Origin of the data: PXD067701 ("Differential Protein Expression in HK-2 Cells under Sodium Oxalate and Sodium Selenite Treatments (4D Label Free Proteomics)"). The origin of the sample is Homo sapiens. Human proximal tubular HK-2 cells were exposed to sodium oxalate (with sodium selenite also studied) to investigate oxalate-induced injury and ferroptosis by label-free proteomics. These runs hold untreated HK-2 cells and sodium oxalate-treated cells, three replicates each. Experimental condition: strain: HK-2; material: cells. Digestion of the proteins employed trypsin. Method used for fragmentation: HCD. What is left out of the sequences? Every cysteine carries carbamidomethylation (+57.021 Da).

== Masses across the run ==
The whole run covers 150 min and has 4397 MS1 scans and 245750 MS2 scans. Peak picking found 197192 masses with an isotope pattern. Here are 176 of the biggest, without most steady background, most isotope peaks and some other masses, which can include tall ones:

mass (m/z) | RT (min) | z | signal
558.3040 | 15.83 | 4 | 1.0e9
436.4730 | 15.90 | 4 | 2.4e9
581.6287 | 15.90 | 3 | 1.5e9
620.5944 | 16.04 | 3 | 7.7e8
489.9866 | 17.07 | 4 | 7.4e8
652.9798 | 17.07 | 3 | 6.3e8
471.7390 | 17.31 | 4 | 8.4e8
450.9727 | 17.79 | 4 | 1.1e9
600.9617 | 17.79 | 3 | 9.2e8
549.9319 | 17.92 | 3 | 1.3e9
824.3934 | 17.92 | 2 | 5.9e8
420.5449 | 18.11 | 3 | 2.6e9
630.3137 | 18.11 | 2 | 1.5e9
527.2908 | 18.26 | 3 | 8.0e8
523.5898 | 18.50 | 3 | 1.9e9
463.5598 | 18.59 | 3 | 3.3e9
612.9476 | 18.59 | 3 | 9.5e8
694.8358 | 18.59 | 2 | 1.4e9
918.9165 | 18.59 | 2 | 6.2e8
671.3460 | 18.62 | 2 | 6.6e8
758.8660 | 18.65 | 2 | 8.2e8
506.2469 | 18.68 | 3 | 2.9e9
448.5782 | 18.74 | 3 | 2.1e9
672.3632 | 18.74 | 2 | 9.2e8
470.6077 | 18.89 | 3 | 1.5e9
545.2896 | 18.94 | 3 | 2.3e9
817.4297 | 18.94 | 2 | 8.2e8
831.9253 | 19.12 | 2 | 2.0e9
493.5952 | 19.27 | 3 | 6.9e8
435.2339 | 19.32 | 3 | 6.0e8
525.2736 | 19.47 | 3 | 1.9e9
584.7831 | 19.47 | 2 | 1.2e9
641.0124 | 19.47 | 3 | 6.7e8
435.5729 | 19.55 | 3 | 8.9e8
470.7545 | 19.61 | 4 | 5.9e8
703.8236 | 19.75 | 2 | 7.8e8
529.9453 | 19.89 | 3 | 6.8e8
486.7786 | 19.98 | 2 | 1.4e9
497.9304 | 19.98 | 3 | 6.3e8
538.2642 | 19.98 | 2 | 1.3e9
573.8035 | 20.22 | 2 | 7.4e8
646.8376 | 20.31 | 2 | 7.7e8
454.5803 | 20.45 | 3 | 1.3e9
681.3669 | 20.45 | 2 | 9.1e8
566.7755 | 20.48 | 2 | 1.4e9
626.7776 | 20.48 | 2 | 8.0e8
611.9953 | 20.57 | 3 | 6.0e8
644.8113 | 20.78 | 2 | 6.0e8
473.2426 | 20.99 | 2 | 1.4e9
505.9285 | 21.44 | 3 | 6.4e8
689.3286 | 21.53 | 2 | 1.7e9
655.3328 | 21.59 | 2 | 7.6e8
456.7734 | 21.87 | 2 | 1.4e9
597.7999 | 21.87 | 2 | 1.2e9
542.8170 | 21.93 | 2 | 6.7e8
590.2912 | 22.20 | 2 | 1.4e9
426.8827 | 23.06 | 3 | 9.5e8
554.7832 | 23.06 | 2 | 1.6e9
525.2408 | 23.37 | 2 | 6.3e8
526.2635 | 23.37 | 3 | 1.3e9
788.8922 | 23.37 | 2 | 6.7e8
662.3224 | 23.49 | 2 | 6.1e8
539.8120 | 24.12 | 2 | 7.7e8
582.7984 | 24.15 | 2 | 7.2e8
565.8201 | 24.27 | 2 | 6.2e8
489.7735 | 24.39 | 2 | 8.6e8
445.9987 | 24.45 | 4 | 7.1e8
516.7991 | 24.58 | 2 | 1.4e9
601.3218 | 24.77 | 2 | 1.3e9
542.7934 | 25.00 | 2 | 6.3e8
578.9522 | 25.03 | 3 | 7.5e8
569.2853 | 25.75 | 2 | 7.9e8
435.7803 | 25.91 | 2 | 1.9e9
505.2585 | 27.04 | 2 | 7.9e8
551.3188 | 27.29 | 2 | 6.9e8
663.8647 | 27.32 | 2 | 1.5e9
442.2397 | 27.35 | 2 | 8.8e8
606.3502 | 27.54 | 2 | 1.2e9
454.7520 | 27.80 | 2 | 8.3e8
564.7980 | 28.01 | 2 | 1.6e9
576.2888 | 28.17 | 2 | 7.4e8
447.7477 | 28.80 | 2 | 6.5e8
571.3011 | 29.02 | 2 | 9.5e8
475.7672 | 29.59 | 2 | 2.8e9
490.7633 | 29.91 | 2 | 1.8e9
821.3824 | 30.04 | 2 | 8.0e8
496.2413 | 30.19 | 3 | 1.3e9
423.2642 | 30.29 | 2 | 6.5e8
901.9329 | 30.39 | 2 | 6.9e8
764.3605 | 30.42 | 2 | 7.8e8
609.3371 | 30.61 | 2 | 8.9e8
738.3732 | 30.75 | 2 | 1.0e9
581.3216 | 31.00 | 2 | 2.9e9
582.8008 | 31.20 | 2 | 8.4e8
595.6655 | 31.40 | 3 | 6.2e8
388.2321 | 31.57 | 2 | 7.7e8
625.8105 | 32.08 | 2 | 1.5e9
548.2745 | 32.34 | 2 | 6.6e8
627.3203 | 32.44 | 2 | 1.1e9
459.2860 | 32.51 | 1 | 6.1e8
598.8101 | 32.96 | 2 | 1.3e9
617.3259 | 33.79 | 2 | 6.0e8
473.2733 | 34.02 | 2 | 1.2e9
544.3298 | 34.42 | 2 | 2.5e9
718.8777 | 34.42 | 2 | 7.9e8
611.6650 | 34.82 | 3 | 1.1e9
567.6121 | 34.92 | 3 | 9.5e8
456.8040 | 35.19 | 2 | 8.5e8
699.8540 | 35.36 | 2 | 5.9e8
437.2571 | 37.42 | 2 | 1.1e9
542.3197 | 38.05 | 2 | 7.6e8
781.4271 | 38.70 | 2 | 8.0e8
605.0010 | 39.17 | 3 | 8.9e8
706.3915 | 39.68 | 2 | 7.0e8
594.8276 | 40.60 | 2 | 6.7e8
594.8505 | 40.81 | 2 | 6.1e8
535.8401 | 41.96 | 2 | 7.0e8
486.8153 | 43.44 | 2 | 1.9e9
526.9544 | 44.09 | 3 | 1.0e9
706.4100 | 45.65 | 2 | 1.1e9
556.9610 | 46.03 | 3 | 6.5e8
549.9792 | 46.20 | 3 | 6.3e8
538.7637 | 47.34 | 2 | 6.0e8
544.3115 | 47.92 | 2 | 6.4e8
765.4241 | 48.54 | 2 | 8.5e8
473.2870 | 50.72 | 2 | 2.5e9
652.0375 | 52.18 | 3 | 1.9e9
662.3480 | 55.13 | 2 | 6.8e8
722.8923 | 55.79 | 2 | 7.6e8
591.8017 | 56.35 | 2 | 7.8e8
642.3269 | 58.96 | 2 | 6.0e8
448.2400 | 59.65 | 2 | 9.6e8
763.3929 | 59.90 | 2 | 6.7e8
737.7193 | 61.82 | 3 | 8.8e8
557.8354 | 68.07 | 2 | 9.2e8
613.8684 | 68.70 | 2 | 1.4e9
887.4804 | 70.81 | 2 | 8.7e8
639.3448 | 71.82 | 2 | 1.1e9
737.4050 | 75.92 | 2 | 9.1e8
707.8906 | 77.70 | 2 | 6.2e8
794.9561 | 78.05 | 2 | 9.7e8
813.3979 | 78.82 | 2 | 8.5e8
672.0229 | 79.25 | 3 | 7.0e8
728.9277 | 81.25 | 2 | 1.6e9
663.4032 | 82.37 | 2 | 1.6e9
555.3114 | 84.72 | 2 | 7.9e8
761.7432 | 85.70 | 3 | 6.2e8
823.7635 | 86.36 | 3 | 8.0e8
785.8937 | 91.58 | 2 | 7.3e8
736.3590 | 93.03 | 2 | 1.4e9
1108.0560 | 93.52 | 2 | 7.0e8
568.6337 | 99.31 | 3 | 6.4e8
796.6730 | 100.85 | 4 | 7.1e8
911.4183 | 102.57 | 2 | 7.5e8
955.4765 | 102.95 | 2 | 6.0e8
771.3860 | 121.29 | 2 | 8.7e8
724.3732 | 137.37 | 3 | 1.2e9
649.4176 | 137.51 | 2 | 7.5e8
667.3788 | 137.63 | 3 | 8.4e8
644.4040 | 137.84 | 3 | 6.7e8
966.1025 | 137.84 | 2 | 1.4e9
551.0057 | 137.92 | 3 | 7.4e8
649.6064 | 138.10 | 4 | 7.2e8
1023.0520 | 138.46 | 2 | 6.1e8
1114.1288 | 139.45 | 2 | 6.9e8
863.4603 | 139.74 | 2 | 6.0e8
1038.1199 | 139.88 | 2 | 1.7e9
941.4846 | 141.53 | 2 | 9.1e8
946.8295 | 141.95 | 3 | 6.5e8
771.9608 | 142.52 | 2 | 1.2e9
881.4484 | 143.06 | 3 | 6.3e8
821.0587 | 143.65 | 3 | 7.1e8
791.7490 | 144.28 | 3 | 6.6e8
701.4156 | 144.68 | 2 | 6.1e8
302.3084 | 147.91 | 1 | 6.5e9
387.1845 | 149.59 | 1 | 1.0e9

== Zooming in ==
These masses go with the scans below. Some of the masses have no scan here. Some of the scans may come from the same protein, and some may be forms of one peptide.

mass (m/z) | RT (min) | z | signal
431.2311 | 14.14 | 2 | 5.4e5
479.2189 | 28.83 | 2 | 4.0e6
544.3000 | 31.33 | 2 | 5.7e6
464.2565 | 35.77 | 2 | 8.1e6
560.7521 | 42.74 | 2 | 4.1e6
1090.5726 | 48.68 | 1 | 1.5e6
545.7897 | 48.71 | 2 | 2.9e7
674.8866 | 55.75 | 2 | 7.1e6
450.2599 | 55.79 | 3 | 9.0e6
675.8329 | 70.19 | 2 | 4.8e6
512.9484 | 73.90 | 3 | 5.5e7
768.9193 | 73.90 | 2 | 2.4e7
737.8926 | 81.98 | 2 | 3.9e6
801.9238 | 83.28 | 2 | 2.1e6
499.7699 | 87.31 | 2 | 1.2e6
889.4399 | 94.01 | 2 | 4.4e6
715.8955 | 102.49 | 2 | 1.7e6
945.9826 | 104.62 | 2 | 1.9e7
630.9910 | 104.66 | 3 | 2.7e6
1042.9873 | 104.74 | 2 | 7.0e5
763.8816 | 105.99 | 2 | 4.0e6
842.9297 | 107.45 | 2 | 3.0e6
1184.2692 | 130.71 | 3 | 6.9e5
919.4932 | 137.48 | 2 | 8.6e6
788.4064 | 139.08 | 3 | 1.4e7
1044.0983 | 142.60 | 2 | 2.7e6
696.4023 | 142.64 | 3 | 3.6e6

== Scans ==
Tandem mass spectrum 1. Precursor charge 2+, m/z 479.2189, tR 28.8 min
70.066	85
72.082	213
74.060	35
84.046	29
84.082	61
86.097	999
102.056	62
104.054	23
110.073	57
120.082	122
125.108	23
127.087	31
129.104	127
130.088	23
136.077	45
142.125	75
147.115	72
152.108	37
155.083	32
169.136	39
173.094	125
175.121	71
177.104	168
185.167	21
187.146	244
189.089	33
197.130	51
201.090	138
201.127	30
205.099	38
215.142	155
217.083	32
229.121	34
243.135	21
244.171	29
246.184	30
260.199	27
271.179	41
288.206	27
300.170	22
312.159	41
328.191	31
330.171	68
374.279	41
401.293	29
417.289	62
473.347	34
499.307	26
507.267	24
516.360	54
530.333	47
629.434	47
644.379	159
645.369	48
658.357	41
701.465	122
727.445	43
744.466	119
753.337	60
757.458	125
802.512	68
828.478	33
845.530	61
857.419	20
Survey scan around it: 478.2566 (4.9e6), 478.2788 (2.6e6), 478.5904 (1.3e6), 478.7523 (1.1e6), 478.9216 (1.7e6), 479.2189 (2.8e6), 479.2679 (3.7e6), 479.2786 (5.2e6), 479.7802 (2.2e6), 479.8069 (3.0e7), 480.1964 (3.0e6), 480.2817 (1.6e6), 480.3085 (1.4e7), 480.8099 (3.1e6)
Sequences that fit:
1. GFDMSCIK | 40%
From: Protein arginine N-methyltransferase 1 (PRMT1, Q99873), if the peptide is right
Matched peaks: 84.082 (immonium K-NH3); 86.097 (immonium L/I); 104.054 (immonium M); 120.082 (immonium F); 129.104 (y1-H2O); 130.088 (y1-NH3); 147.115 (y1); 177.104 (a2); 205.099 (b2); 260.199 (y2); 507.267 (y4); 753.337 (y6)

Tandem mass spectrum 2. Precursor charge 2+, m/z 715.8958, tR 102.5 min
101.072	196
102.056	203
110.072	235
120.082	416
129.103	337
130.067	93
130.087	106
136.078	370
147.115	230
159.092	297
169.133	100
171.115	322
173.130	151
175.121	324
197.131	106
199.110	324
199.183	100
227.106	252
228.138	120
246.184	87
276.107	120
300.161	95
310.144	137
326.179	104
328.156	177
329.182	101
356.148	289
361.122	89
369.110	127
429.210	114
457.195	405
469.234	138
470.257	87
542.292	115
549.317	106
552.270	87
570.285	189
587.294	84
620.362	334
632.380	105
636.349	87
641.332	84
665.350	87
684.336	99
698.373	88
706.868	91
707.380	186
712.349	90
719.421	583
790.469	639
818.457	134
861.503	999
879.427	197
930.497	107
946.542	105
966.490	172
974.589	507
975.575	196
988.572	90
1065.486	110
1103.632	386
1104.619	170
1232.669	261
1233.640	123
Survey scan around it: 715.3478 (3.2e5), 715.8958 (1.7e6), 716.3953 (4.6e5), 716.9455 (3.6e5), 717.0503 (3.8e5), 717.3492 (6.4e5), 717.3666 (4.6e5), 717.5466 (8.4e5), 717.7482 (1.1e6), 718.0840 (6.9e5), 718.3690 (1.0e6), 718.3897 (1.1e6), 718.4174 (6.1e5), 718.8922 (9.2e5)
Sequences that fit:
1. TPEELAAVANFIR | 99%
From: DDRGK domain-containing protein 1 (DDRGK1, Q96HY6)
Matched peaks: 102.056 (immonium E); 120.082 (immonium F); 171.115 (a2); 175.121 (y1); 199.110 (b2); 227.106 (int PE); 300.161 (a3); 310.144 (b3-H2O); 328.156 (b3); 356.148 (int PEE); 457.195 (b4); 469.234 (int PEEL); 542.292 (a5); 549.317 (y4); 552.270 (b5-H2O); 570.285 (b5); 620.362 (y5); 641.332 (b6); 665.350 (y12++); 706.868 (p-H2O++); 707.380 (p-NH3++); 712.349 (b7); 719.421 (y6); 790.469 (y7); 861.503 (y8); 974.589 (y9); 1103.632 (y10); 1232.669 (y11)

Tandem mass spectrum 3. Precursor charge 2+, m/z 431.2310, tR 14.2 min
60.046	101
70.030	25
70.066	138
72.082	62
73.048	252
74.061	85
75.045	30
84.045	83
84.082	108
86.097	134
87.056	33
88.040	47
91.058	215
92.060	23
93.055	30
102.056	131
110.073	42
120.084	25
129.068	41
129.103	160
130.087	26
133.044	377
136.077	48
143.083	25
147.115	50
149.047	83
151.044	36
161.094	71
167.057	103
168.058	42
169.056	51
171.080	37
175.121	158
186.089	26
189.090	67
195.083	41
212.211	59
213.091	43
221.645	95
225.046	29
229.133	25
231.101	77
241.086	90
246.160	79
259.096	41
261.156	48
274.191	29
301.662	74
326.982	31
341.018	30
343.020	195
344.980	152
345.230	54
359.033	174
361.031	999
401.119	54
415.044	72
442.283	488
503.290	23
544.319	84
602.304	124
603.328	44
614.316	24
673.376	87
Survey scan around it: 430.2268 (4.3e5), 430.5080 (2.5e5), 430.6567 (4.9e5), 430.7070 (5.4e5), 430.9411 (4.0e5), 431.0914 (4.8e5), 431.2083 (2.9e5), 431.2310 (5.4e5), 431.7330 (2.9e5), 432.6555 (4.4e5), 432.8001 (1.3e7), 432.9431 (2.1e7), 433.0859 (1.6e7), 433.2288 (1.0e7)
Sequences that fit:
1. TSELANAR | 50%
From: Moesin (MSN, P26038), if the peptide is right
Matched peaks: 60.046 (immonium S); 74.061 (a1); 84.045 (immonium E-H2O); 86.097 (immonium L/I); 87.056 (immonium N); 102.056 (immonium E); 161.094 (a2); 171.080 (b2-H2O); 175.121 (y1); 189.090 (b2); 229.133 (y2-NH3); 246.160 (y2); 673.376 (y6)

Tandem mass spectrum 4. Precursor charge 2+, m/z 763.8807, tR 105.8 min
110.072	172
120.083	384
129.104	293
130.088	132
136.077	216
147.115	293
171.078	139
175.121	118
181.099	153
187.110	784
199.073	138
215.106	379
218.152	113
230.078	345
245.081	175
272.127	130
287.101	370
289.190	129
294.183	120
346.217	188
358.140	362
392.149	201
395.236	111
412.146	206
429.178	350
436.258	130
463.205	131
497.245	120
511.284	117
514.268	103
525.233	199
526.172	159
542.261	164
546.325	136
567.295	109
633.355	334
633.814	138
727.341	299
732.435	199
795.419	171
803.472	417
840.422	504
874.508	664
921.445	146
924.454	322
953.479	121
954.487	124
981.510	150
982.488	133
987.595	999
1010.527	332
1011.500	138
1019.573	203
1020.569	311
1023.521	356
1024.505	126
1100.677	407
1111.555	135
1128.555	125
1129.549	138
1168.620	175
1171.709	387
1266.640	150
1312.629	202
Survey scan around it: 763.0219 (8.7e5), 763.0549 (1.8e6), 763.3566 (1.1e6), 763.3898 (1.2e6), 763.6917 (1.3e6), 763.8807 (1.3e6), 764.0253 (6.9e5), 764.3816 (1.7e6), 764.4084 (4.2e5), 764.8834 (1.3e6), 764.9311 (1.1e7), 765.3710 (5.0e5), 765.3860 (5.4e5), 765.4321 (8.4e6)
Sequences that fit:
1. DVGSGTGILCMFAAK | 99%
From: Protein arginine N-methyltransferase 1 (PRMT1, Q99873)
Matched peaks: 120.083 (immonium F); 129.104 (y1-H2O); 130.088 (y1-NH3); 147.115 (y1); 187.110 (a2); 215.106 (b2); 218.152 (y2); 272.127 (b3); 289.190 (y3); 436.258 (y4); 497.245 (y9-NH3++); 567.295 (y5); 727.341 (y6); 840.422 (y7); 953.479 (y8); 954.487 (y8 M+1); 1010.527 (y9); 1111.555 (y10); 1312.629 (y13)

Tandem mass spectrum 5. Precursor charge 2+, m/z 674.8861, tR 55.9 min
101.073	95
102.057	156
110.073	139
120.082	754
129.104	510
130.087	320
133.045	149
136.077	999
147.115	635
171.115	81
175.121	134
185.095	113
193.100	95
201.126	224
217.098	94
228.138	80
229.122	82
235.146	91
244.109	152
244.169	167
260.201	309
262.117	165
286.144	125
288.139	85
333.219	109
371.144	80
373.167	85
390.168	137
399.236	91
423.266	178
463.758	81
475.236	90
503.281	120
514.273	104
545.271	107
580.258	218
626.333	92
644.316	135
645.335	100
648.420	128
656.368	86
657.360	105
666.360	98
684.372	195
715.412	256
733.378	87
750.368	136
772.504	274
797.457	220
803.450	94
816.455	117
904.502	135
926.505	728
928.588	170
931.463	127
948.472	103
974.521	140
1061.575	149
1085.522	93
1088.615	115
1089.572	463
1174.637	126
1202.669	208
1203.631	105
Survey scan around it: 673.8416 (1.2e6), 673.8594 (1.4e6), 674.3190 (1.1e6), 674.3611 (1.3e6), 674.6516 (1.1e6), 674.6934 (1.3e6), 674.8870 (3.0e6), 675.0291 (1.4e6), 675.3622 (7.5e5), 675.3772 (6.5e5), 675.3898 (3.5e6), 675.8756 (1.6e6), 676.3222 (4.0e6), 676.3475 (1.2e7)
Sequences that fit:
1. LREDAVLEYLK | 99%
From: Moesin (MSN, P26038)
Matched peaks: 102.057 (immonium E); 129.104 (y1-H2O); 130.087 (y1-NH3); 136.077 (immonium Y); 147.115 (y1); 260.201 (y2); 286.144 (int DAV); 399.236 (b3); 423.266 (y3); 463.758 (b8++); 514.273 (b4); 684.372 (b6); 797.457 (b7); 926.505 (b8); 1061.575 (y9-H2O); 1089.572 (b9); 1202.669 (b10)

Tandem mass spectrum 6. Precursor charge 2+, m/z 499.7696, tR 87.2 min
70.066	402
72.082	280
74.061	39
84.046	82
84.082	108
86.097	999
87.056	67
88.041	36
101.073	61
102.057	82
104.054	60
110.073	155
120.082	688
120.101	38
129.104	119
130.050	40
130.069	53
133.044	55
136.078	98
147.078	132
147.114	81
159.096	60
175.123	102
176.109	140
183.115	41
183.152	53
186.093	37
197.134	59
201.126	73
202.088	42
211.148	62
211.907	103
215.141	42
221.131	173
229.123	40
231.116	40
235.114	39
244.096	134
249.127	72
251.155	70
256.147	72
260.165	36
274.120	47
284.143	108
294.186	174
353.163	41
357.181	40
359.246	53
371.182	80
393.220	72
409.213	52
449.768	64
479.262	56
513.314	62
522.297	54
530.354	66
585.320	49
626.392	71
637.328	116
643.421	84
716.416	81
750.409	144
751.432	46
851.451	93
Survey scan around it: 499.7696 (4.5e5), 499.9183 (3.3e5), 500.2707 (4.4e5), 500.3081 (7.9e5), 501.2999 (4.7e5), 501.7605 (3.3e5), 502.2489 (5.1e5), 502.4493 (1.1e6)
Sequences that fit:
1. FTIDLDFK | 99%
From: Protein arginine N-methyltransferase 1 (PRMT1, Q99873)
Matched peaks: 74.061 (immonium T); 84.082 (immonium K-NH3); 86.097 (immonium L/I); 88.041 (immonium D); 120.082 (immonium F); 129.104 (y1-H2O); 147.114 (y1); 221.131 (a2); 231.116 (b2-H2O); 249.127 (b2); 294.186 (y2); 409.213 (y3); 522.297 (y4); 637.328 (y5); 750.409 (y6); 851.451 (y7)

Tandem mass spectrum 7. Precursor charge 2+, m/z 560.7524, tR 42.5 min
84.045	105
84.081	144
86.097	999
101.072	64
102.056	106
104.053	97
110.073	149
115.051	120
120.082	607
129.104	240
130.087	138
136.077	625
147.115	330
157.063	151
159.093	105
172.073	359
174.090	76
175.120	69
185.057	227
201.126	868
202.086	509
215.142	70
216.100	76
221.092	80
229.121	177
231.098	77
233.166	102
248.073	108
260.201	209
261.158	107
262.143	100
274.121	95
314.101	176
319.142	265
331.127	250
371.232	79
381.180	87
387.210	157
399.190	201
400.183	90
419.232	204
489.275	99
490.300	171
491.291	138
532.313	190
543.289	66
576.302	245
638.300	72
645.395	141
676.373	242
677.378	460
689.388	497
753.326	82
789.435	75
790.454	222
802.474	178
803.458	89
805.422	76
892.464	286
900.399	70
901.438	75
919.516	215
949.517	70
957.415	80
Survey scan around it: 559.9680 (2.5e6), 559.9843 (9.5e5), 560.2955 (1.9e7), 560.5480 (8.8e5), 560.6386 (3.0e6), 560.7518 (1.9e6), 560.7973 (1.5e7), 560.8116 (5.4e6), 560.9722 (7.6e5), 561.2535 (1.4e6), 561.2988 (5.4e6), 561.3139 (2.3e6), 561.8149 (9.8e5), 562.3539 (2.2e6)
Sequences that fit:
1. YGFDMSCIK | 90%
From: Protein arginine N-methyltransferase 1 (PRMT1, Q99873)
Matched peaks: 84.081 (immonium K-NH3); 86.097 (immonium L/I); 104.053 (immonium M); 120.082 (immonium F); 129.104 (y1-H2O); 130.087 (y1-NH3); 136.077 (immonium Y); 147.115 (y1); 221.092 (b2); 260.201 (y2); 638.300 (y5); 753.326 (y6); 900.399 (y7); 957.415 (y8)

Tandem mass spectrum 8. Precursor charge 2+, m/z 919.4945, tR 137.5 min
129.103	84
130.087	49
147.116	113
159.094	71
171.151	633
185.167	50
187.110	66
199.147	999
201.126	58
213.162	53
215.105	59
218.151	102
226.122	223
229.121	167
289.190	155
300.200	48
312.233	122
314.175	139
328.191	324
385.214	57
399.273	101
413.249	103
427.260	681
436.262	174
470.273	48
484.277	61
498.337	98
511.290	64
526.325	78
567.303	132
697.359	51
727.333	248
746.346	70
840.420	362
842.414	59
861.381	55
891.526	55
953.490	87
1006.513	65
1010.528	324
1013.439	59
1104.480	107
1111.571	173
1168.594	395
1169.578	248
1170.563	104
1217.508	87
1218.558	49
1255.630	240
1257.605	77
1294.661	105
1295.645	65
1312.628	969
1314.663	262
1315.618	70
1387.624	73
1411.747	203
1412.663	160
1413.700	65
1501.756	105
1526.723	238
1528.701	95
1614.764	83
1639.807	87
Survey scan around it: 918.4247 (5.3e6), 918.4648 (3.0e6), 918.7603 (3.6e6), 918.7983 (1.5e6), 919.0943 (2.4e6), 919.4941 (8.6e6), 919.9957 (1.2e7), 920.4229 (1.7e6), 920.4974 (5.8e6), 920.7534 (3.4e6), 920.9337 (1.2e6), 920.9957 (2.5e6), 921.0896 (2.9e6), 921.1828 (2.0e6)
Against scan 4, the neutral mass is about 311.23 Da heavier. Shared peaks include scan 4's y4, y5, y6, y7, y8, y9, y10 and y13. Shifted by that mass: that scan's b2 to 526.325 (b5 here).
Sequences that fit:
1. VVLDVGSGTGILCMFAAK | 99%
From: Protein arginine N-methyltransferase 1 (PRMT1, Q99873)
Matched peaks: 129.103 (y1-H2O); 130.087 (y1-NH3); 147.116 (y1); 171.151 (a2); 185.167 (int VL-CO); 187.110 (int DV-CO); 199.147 (b2); 201.126 (y2-NH3); 213.162 (int VL); 215.105 (int DV); 218.151 (y2); 229.121 (int LD); 289.190 (y3); 312.233 (b3); 328.191 (int VLD); 385.214 (int LDVG); 427.260 (b4); 436.262 (y4); 498.337 (a5); 526.325 (b5); 567.303 (y5); 697.359 (y14-H2O++); 727.333 (y6); 840.420 (y7); 953.490 (y8); 1010.528 (y9); 1111.571 (y10); 1168.594 (y11); 1255.630 (y12); 1294.661 (y13-H2O); 1295.645 (y13-NH3); 1312.628 (y13); 1411.747 (y14); 1526.723 (y15); 1639.807 (y16)

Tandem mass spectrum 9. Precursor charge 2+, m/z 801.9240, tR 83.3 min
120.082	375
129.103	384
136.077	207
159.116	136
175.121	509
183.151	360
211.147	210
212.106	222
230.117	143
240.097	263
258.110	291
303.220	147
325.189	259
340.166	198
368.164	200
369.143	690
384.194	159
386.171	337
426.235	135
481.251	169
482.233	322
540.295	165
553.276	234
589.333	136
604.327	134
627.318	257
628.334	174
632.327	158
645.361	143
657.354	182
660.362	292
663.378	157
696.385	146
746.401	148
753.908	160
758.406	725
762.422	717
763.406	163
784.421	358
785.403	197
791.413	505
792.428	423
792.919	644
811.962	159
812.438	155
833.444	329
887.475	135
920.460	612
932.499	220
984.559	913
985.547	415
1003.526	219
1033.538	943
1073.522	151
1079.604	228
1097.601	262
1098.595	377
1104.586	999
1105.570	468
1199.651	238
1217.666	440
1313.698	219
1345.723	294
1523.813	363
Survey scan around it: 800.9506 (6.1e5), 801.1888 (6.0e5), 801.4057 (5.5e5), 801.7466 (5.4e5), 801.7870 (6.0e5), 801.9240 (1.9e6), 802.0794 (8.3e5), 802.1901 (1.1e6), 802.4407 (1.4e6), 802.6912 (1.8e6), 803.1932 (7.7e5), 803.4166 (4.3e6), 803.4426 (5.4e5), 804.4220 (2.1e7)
Sequences that fit:
1. QEQLALEMAELTAR | 99%
From: Moesin (MSN, P26038)
Matched peaks: 175.121 (y1); 230.117 (a2); 240.097 (b2-H2O); 258.110 (b2); 368.164 (b3-H2O); 369.143 (b3-NH3); 386.171 (b3); 481.251 (b4-H2O); 482.233 (b4-NH3); 553.276 (b5-NH3); 589.333 (y5); 660.362 (y6); 791.413 (y7); 792.919 (p-H2O++); 920.460 (y8); 1033.538 (y9); 1104.586 (y10); 1199.651 (y11-H2O); 1217.666 (y11); 1345.723 (y12)

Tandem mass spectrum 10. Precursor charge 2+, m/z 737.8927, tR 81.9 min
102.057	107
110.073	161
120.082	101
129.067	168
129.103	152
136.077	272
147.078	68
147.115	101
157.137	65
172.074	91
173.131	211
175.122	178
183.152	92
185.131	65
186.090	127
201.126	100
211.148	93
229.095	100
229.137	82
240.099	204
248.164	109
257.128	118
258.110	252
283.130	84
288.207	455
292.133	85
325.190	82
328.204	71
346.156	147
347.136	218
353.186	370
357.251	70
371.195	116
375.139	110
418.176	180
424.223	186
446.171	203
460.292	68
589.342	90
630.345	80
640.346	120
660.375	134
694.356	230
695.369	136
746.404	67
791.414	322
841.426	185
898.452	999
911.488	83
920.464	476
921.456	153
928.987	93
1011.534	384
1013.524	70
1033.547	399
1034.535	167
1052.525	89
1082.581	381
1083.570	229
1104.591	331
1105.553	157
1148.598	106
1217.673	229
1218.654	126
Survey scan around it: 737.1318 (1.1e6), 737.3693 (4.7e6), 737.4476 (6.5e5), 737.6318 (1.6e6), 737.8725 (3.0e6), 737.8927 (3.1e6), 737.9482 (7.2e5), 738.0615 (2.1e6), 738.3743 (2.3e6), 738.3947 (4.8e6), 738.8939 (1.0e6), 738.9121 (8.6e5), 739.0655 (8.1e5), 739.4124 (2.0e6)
Relative to scan 9, this peptide measures about 128.06 Da lighter. Recurring here: scan 9's y1, y5, y6, y7, y8, y9, y10 and y11. Shifted by that mass: that scan's b3 to 258.110 (b2 here).
Sequences that fit:
1. EQLALEMAELTAR | 99%
From: Moesin (MSN, P26038)
Matched peaks: 102.057 (a1); 175.122 (y1); 229.137 (y2-NH3); 240.099 (b2-H2O); 258.110 (b2); 353.186 (b3-H2O); 371.195 (b3); 424.223 (b4-H2O); 460.292 (y4); 589.342 (y5); 660.375 (y6); 791.414 (y7); 920.464 (y8); 1033.547 (y9); 1104.591 (y10); 1217.673 (y11)

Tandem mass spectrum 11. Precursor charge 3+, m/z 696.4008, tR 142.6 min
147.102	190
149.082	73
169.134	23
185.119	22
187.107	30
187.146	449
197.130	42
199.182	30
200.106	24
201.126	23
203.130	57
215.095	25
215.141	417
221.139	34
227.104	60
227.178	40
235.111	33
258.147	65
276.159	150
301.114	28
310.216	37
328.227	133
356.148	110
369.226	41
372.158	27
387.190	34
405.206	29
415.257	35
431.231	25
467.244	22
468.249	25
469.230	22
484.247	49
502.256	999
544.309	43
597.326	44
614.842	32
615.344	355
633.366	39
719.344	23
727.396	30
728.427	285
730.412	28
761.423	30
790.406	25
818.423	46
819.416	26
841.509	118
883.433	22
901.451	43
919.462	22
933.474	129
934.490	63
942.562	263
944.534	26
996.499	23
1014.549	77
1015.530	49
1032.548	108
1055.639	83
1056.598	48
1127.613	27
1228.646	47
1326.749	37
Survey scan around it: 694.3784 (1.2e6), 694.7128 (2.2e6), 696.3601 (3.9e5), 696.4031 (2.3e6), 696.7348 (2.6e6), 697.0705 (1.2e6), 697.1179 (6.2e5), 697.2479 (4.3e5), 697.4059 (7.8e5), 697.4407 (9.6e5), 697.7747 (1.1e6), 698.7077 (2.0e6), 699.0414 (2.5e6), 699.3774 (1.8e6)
Sequences that fit:
1. TLLSFAQGDVITLLIPEEK | 99%
From: BAR/IMD domain-containing adapter protein 2-like 1 (BAIAP2L1, Q9UHR4)
Matched peaks: 187.146 (a2); 197.130 (b2-H2O); 199.182 (int LL-CO); 200.106 (int AQ); 201.126 (int LS); 215.141 (b2); 227.104 (int PE); 227.178 (int LL); 235.111 (int SF); 258.147 (y2-H2O); 276.159 (y2); 310.216 (b3-H2O); 328.227 (b3); 356.148 (int PEE); 372.158 (int AQGD); 387.190 (y3-H2O); 405.206 (y3); 415.257 (b4); 484.247 (y4-H2O); 502.256 (y4); 597.326 (y5-H2O); 615.344 (y5); 633.366 (b6); 728.427 (y6); 761.423 (b7); 841.509 (y7); 933.474 (b9); 942.562 (y8); 1014.549 (b10-H2O); 1015.530 (b10-NH3); 1032.548 (b10); 1055.639 (y9); 1127.613 (b11-H2O); 1326.749 (y12)

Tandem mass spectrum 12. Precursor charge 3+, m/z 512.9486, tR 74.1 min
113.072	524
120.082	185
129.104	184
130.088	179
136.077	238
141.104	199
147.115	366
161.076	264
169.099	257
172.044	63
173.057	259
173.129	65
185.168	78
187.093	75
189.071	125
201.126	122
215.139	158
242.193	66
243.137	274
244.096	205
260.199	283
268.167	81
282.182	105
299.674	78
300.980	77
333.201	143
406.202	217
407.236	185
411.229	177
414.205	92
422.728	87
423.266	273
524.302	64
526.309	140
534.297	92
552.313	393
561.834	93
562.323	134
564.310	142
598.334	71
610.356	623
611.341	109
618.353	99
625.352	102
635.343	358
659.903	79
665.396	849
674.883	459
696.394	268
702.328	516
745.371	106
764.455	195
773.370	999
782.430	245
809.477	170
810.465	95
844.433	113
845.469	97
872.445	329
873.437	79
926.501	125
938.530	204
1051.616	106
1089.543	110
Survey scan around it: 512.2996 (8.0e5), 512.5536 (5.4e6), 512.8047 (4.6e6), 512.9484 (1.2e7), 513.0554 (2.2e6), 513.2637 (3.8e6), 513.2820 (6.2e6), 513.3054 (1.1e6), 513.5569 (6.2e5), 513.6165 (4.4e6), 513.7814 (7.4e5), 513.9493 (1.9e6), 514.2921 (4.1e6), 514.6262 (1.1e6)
Compared with scan 5, this peptide measures about 188.07 Da heavier. Shared peaks include scan 5's y1, y2 and y3. Shifted by that mass: scan 5's b4 to 702.328 (b6 here), b6 to 872.445 (b8 here).
Sequences that fit:
1. GMLREDAVLEYLK | 99%
From: Moesin (MSN, P26038)
Matched peaks: 129.104 (y1-H2O); 130.088 (y1-NH3); 136.077 (immonium Y); 147.115 (y1); 161.076 (a2); 189.071 (b2); 215.139 (int LE-CO); 243.137 (int LE); 260.199 (y2); 333.201 (y5++); 406.202 (int LEY); 423.266 (y3); 534.297 (y4-H2O); 552.313 (y4); 665.396 (y5); 674.883 (y11++); 702.328 (b6); 745.371 (a7); 764.455 (y6); 773.370 (b7); 872.445 (b8)

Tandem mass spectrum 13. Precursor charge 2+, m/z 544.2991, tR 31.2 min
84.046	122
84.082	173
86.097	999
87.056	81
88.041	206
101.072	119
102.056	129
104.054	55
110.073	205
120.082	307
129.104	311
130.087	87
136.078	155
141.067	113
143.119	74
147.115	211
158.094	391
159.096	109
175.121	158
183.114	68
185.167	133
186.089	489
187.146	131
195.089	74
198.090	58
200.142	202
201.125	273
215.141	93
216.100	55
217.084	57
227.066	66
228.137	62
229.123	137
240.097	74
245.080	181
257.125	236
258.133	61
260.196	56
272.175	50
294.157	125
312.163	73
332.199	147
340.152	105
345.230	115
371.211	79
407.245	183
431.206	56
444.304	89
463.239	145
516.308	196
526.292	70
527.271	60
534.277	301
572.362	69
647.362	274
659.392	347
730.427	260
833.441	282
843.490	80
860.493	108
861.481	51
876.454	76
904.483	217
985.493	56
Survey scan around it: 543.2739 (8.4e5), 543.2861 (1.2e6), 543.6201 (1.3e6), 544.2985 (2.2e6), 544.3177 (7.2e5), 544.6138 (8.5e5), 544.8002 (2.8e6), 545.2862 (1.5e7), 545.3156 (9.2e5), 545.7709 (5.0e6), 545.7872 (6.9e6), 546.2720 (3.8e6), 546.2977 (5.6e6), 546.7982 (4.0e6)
Sequences that fit:
1. EDLASQVGLR | 99%
From: DDRGK domain-containing protein 1 (DDRGK1, Q96HY6)
Matched peaks: 84.046 (immonium E-H2O); 86.097 (immonium L/I); 88.041 (immonium D); 101.072 (immonium Q); 102.056 (a1); 158.094 (y1-NH3); 159.096 (y1-NH3 M+1); 175.121 (y1); 217.084 (a2); 227.066 (b2-H2O); 245.080 (b2); 340.152 (b3-H2O); 345.230 (y3); 444.304 (y4); 572.362 (y5); 659.392 (y6); 730.427 (y7)

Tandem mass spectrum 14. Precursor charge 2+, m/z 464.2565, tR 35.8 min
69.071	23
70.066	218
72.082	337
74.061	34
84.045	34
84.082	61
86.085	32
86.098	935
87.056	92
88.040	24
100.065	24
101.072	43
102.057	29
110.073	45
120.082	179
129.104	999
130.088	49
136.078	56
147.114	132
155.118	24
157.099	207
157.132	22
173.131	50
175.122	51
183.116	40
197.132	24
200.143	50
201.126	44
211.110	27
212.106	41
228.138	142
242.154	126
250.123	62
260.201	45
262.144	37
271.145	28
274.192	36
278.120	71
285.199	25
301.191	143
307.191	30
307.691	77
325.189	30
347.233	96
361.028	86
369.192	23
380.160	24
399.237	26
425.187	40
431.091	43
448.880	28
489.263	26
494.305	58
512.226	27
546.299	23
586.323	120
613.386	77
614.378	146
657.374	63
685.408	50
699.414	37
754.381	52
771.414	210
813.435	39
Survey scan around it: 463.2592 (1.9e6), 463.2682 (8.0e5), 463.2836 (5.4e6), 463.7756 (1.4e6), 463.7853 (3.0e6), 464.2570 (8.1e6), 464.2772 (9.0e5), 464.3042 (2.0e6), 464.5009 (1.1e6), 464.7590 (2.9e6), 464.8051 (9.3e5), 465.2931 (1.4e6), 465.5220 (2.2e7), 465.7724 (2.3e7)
Sequences that fit:
1. GVNYFSIK | 99%
From: Moesin (MSN, P26038)
Matched peaks: 72.082 (immonium V); 84.082 (immonium K-NH3); 86.098 (immonium L/I); 87.056 (immonium N); 120.082 (immonium F); 129.104 (a2); 130.088 (y1-NH3); 136.078 (immonium Y); 147.114 (y1); 157.099 (b2); 173.131 (int SI-CO); 183.116 (int SI-H2O); 201.126 (int SI); 260.201 (y2); 271.145 (b3); 347.233 (y3); 425.187 (int NYF); 494.305 (y4); 657.374 (y5); 754.381 (y6-NH3); 771.414 (y6)

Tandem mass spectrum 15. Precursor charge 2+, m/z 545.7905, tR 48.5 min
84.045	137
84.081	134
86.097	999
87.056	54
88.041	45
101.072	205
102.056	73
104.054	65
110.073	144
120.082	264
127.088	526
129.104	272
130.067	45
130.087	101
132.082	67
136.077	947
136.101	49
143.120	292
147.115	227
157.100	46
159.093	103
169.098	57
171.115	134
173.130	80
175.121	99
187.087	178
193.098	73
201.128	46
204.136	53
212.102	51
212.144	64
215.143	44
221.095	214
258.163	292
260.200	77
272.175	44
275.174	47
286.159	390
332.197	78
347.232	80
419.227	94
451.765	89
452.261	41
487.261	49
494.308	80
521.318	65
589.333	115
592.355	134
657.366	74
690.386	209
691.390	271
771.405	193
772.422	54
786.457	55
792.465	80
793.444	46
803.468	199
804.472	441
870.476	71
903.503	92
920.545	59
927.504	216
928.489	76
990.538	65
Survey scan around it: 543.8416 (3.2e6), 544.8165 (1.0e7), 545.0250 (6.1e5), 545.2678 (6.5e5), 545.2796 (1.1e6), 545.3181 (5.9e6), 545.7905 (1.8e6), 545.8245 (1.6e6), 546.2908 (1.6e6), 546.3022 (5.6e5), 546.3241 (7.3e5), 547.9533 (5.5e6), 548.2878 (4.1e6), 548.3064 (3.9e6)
Against scan 14, this peptide measures about 163.07 Da heavier. Shared peaks include that scan's y1, y2, y3, y4, y5 and y6.
Sequences that fit:
1. YGVNYFSIK | 99%
From: Moesin (MSN, P26038)
Matched peaks: 84.081 (immonium K-NH3); 86.097 (immonium L/I); 87.056 (immonium N); 120.082 (immonium F); 129.104 (y1-H2O); 130.087 (y1-NH3); 136.077 (immonium Y); 147.115 (y1); 193.098 (a2); 221.095 (b2); 260.200 (y2); 347.232 (y3); 494.308 (y4); 657.366 (y5); 771.405 (y6); 870.476 (y7); 927.504 (y8)

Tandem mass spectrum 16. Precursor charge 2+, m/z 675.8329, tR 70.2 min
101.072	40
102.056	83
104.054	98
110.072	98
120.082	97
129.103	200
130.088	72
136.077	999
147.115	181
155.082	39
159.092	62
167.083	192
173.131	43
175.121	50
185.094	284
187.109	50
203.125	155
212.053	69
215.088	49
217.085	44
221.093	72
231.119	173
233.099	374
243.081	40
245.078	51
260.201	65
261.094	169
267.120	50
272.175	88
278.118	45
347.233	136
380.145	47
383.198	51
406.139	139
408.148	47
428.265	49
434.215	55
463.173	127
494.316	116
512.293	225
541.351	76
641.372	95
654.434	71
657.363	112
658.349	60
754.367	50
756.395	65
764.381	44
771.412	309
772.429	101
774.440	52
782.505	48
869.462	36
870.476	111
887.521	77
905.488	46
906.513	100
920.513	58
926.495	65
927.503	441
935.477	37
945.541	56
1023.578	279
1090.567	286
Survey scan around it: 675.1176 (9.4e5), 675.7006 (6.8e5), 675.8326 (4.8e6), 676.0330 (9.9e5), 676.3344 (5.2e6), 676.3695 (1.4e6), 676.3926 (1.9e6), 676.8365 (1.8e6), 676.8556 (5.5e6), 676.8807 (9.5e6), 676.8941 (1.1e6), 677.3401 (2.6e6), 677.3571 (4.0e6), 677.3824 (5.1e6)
Relative to scan 15, this peptide measures about 260.08 Da heavier. The peaks in common include scan 15's y1, y2, y3, y5, y6, y7 and y8.
Sequences that fit:
1. EMYGVNYFSIK | 99%
From: Moesin (MSN, P26038)
Matched peaks: 102.056 (a1); 104.054 (immonium M); 120.082 (immonium F); 129.103 (y1-H2O); 130.088 (y1-NH3); 136.077 (immonium Y); 147.115 (y1); 221.093 (int YG); 233.099 (a2); 243.081 (b2-H2O); 260.201 (y2); 261.094 (b2); 278.118 (int NY); 347.233 (y3); 463.173 (b4-H2O); 657.363 (y5); 771.412 (y6); 870.476 (y7); 927.503 (y8); 1090.567 (y9)

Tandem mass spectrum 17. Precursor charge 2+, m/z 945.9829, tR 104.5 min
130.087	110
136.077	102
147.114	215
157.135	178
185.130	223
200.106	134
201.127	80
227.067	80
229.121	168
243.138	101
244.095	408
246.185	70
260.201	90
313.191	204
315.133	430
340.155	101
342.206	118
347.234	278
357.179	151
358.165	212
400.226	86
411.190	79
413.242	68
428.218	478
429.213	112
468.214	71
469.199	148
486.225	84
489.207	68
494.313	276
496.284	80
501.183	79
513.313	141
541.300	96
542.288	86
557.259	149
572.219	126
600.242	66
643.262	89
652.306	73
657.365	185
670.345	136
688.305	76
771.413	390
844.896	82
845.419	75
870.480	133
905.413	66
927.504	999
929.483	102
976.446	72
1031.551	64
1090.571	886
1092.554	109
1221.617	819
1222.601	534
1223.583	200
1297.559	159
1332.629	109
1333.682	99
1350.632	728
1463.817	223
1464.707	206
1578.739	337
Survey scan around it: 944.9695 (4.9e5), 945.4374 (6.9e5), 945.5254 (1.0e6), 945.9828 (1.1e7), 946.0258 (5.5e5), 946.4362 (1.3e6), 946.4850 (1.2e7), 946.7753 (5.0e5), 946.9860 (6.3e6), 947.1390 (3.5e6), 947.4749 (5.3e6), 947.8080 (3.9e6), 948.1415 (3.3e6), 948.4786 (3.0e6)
Compared with scan 16, this peptide measures about 540.30 Da heavier. Recurring here: that scan's y1, y2, y3, y5, y6, y7, y8 and y9.
Sequences that fit:
1. IAQDLEMYGVNYFSIK | 99%
From: Moesin (MSN, P26038)
Matched peaks: 130.087 (y1-NH3); 136.077 (immonium Y); 147.114 (y1); 157.135 (a2); 185.130 (b2); 200.106 (int AQ); 201.127 (int SI); 229.121 (int DL); 243.138 (int LE); 244.095 (int QD); 260.201 (y2); 313.191 (b3); 315.133 (int AQD); 340.155 (int DLE-H2O); 347.234 (y3); 357.179 (int QDL); 358.165 (int DLE); 400.226 (a4); 411.190 (b4-NH3); 428.218 (b4); 486.225 (int QDLE); 489.207 (int DLEM); 513.313 (a5); 541.300 (b5); 657.365 (y5); 670.345 (b6); 771.413 (y6); 844.896 (y14-H2O++); 845.419 (y14-NH3++); 870.480 (y7); 927.504 (y8); 1090.571 (y9); 1221.617 (y10); 1332.629 (y11-H2O); 1350.632 (y11); 1578.739 (y13)

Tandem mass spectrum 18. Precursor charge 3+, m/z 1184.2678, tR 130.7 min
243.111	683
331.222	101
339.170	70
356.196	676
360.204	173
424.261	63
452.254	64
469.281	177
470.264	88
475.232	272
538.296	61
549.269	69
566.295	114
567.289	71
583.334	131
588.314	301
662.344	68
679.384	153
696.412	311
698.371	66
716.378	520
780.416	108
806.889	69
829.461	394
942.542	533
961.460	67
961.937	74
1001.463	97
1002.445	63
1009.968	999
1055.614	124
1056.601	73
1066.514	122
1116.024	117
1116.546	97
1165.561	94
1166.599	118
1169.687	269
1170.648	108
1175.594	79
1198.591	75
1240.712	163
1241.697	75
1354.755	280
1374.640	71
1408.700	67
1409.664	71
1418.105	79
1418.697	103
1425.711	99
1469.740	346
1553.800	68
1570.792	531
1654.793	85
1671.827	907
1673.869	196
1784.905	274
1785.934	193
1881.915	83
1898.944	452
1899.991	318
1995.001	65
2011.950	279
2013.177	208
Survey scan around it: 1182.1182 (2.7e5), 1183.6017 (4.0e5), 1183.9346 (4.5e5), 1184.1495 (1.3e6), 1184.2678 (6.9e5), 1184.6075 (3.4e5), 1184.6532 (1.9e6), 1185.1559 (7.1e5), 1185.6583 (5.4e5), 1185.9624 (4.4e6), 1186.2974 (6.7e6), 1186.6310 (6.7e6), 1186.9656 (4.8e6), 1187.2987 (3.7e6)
Sequences that fit:
1. SISTVNLSENSSVVIPPPDYLECLSMGAAADRR with an M+2 precursor | 30%
2. SISTVNLSEN(deam)SSVVIPPPDYLECLSMGAAADRR with an M+1 precursor | 15%
3. SISTVN(deam)LSENSSVVIPPPDYLECLSMGAAADRR with an M+1 precursor | 10%
From: BAR/IMD domain-containing adapter protein 2-like 1 (BAIAP2L1, Q9UHR4), if the peptide is right
Matched peaks, taking the likeliest candidate: 331.222 (y2); 470.264 (b5-H2O); 588.314 (y5); 698.371 (b7-NH3); 716.378 (y7); 806.889 (y14++); 961.460 (y17++); 1001.463 (y18-NH3++); 1009.968 (y18++); 1066.514 (y19++)

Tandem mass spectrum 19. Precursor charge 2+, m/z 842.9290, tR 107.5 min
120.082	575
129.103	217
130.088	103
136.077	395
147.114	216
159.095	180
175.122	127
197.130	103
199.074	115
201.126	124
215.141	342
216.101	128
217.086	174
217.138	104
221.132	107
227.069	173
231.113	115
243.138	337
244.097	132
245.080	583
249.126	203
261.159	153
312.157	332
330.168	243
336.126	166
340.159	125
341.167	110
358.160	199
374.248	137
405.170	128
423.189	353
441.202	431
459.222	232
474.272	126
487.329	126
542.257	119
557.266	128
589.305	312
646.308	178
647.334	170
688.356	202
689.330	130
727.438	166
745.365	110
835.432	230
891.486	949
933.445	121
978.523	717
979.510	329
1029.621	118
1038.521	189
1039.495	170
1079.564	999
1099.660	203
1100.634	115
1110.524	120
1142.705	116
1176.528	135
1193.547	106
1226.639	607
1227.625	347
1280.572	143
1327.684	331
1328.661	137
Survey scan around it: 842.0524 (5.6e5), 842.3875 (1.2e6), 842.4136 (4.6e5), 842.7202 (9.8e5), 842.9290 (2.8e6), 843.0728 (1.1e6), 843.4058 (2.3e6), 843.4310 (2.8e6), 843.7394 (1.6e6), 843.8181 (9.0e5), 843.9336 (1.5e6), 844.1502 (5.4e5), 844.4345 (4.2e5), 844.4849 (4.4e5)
Sequences that fit:
1. EDLTFTSPFCLQVK | 99%
From: Protein arginine N-methyltransferase 1 (PRMT1, Q99873)
Matched peaks: 120.082 (immonium F); 129.103 (y1-H2O); 130.088 (y1-NH3); 147.114 (y1); 197.130 (int LT-H2O); 215.141 (int LT); 217.086 (a2); 221.132 (int TF-CO); 227.069 (b2-H2O); 245.080 (b2); 249.126 (int TF); 330.168 (a3); 374.248 (y3); 441.202 (b4-H2O); 487.329 (y4); 646.308 (int PFCLQ); 891.486 (y7); 978.523 (y8); 1079.564 (y9); 1226.639 (y10); 1327.684 (y11)

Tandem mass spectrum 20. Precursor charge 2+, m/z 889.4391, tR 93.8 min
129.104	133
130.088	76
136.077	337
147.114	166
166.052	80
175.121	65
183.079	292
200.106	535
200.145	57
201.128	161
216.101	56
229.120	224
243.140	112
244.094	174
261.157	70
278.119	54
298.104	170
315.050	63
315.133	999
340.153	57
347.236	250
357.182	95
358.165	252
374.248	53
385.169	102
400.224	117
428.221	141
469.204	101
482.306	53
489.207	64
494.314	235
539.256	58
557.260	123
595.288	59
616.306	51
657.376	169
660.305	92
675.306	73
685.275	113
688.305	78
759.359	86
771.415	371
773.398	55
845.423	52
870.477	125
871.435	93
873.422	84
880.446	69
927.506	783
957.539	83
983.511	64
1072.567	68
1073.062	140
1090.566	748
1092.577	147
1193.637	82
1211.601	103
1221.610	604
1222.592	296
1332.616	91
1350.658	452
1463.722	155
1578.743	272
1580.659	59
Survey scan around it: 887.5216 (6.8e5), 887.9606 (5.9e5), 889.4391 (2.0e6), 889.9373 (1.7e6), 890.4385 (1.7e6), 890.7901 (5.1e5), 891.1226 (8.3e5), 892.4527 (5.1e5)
Against scan 17, this peptide measures about 113.09 Da lighter. The peaks in common include that scan's y5, y6, y7, y8, y9, y10, y11 and y13. Moved by the same mass: that scan's b3 to 200.106 (b2 here), b4 to 315.133 (b3 here), b5 to 428.221 (b4 here), b6 to 557.260 (b5 here).
Sequences that fit:
1. AQDLEMYGVNYFSIK | 99%
From: Moesin (MSN, P26038)
Matched peaks: 129.104 (y1-H2O); 130.088 (y1-NH3); 136.077 (immonium Y); 147.114 (y1); 183.079 (b2-NH3); 200.106 (b2); 201.128 (int SI); 216.101 (int QD-CO); 229.120 (int DL); 244.094 (int QD); 278.119 (int NY); 298.104 (b3-NH3); 315.133 (b3); 340.153 (int DLE-H2O); 347.236 (y3); 357.182 (int QDL); 358.165 (int DLE); 400.224 (a4); 428.221 (b4); 489.207 (int DLEM); 539.256 (b5-H2O); 557.260 (b5); 657.376 (y5); 660.305 (a6); 688.305 (b6); 771.415 (y6); 870.477 (y7); 880.446 (p-H2O++); 927.506 (y8); 1072.567 (y9-H2O); 1090.566 (y9); 1221.610 (y10); 1332.616 (y11-H2O); 1350.658 (y11); 1463.722 (y12); 1578.743 (y13)

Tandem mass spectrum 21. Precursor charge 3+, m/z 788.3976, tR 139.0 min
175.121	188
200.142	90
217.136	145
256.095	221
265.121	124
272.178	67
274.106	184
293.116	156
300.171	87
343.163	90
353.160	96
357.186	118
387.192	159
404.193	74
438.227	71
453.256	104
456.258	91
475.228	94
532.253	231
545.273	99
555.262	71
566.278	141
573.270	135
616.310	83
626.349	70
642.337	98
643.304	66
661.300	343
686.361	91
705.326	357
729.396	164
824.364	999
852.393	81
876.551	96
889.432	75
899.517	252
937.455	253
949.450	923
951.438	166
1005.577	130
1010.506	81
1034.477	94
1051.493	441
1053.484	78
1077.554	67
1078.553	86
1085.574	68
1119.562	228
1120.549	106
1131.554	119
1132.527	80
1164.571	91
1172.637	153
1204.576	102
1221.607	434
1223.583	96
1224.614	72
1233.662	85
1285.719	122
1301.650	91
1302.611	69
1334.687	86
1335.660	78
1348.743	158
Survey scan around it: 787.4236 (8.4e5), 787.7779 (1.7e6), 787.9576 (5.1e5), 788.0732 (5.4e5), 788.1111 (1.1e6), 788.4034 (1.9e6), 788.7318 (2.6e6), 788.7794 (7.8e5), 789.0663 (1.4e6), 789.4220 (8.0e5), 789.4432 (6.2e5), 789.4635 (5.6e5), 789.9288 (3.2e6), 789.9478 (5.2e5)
Sequences that fit:
1. GSELWLGVDALGLNIYEQNDR with an M+1 precursor | 55%
From: Moesin (MSN, P26038), if the peptide is right
Matched peaks: 175.121 (y1); 256.095 (b3-H2O); 265.121 (int YE-CO); 274.106 (b3); 293.116 (int YE); 343.163 (int GVDA); 387.192 (b4); 404.193 (y3); 532.253 (y4); 555.262 (b5-H2O); 573.270 (b5); 661.300 (y5); 686.361 (b6); 824.364 (y6); 937.455 (y7); 1010.506 (b10-H2O); 1034.477 (y8-NH3); 1051.493 (y8); 1164.571 (y9); 1204.576 (y10-NH3); 1221.607 (y10); 1334.687 (y11)

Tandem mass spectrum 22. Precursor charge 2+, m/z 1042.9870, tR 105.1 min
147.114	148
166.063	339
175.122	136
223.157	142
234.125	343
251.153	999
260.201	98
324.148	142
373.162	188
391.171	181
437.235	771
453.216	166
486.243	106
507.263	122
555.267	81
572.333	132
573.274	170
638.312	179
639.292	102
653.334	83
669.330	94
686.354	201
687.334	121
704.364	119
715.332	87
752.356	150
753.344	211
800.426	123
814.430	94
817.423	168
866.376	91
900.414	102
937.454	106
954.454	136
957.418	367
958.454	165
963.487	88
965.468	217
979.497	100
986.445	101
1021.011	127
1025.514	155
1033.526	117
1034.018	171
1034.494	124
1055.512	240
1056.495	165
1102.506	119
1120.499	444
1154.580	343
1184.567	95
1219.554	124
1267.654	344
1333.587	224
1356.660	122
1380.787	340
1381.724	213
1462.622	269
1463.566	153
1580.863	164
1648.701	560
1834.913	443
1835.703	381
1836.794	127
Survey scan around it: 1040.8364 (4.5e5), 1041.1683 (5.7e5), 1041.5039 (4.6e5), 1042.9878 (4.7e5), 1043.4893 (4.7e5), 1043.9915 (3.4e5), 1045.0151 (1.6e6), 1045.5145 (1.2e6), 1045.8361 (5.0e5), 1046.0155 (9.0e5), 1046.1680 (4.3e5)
Relative to scan 7, the neutral mass is about 964.47 Da heavier. Shared peaks include that scan's y1, y2, y5, y6, y7 and y8.
Sequences that fit:
1. IHWWENVYGFDMSCIK | 99%
From: Protein arginine N-methyltransferase 1 (PRMT1, Q99873)
Matched peaks: 147.114 (y1); 223.157 (a2); 251.153 (b2); 260.201 (y2); 437.235 (b3); 507.263 (y4); 638.312 (y5); 715.332 (b11-H2O++); 752.356 (b5); 753.344 (y6); 900.414 (y7); 957.418 (y8); 965.468 (b7); 986.445 (y15++); 1120.499 (y9); 1219.554 (y10); 1333.587 (y11); 1462.622 (y12); 1648.701 (y13)

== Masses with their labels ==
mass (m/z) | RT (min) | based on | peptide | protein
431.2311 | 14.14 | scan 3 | TSELANAR (uncertain) | MSN, if the peptide is right
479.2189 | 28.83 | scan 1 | GFDMSCIK (only a guess) | PRMT1, if the peptide is right
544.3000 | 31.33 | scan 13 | EDLASQVGLR | DDRGK1
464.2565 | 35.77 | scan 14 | GVNYFSIK | MSN
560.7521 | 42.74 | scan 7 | YGFDMSCIK | PRMT1
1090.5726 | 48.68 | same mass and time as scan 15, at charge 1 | YGVNYFSIK | MSN
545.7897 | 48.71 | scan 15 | YGVNYFSIK | MSN
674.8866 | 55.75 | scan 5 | LREDAVLEYLK | MSN
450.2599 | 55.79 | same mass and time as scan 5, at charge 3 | LREDAVLEYLK | MSN
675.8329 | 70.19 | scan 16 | EMYGVNYFSIK | MSN
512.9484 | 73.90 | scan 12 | GMLREDAVLEYLK | MSN
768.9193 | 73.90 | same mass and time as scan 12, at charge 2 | GMLREDAVLEYLK | MSN
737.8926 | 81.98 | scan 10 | EQLALEMAELTAR | MSN
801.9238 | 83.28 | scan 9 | QEQLALEMAELTAR | MSN
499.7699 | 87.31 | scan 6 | FTIDLDFK | PRMT1
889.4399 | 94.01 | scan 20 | AQDLEMYGVNYFSIK | MSN
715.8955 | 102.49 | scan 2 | TPEELAAVANFIR | DDRGK1
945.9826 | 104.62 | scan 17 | IAQDLEMYGVNYFSIK | MSN
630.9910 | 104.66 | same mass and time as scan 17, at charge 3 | IAQDLEMYGVNYFSIK | MSN
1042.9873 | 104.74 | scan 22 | IHWWENVYGFDMSCIK | PRMT1
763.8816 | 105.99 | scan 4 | DVGSGTGILCMFAAK | PRMT1
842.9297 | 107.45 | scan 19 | EDLTFTSPFCLQVK | PRMT1
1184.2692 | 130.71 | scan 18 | SISTVNLSENSSVVIPPPDYLECLSMGAAADRR with an M+2 precursor (only a guess) | BAIAP2L1, if the peptide is right
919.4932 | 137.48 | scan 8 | VVLDVGSGTGILCMFAAK | PRMT1
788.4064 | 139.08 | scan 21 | GSELWLGVDALGLNIYEQNDR with an M+1 precursor (uncertain) | MSN, if the peptide is right
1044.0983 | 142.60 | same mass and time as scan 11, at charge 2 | TLLSFAQGDVITLLIPEEK | BAIAP2L1
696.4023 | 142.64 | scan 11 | TLLSFAQGDVITLLIPEEK | BAIAP2L1

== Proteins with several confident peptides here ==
- Scans 2 and 13: 2 peptides of DDRGK domain-containing protein 1 (DDRGK1, Q96HY6). These scans cover residues 232-241 and 272-284 of its 314 residues.
- Scans 4, 6, 7, 8, 19 and 22: 6 peptides of Protein arginine N-methyltransferase 1 (PRMT1, Q99873). These scans cover residues 91-108, 213-228, 263-276 and 349-356 of its 371 residues. Scan 1 may belong here too.
- Scans 5, 9, 10, 12, 14, 15, 16, 17 and 20: 9 peptides of Moesin (MSN, P26038). These scans cover residues 181-209 and 414-427 of its 577 residues. Scans 3 and 21 may belong here too.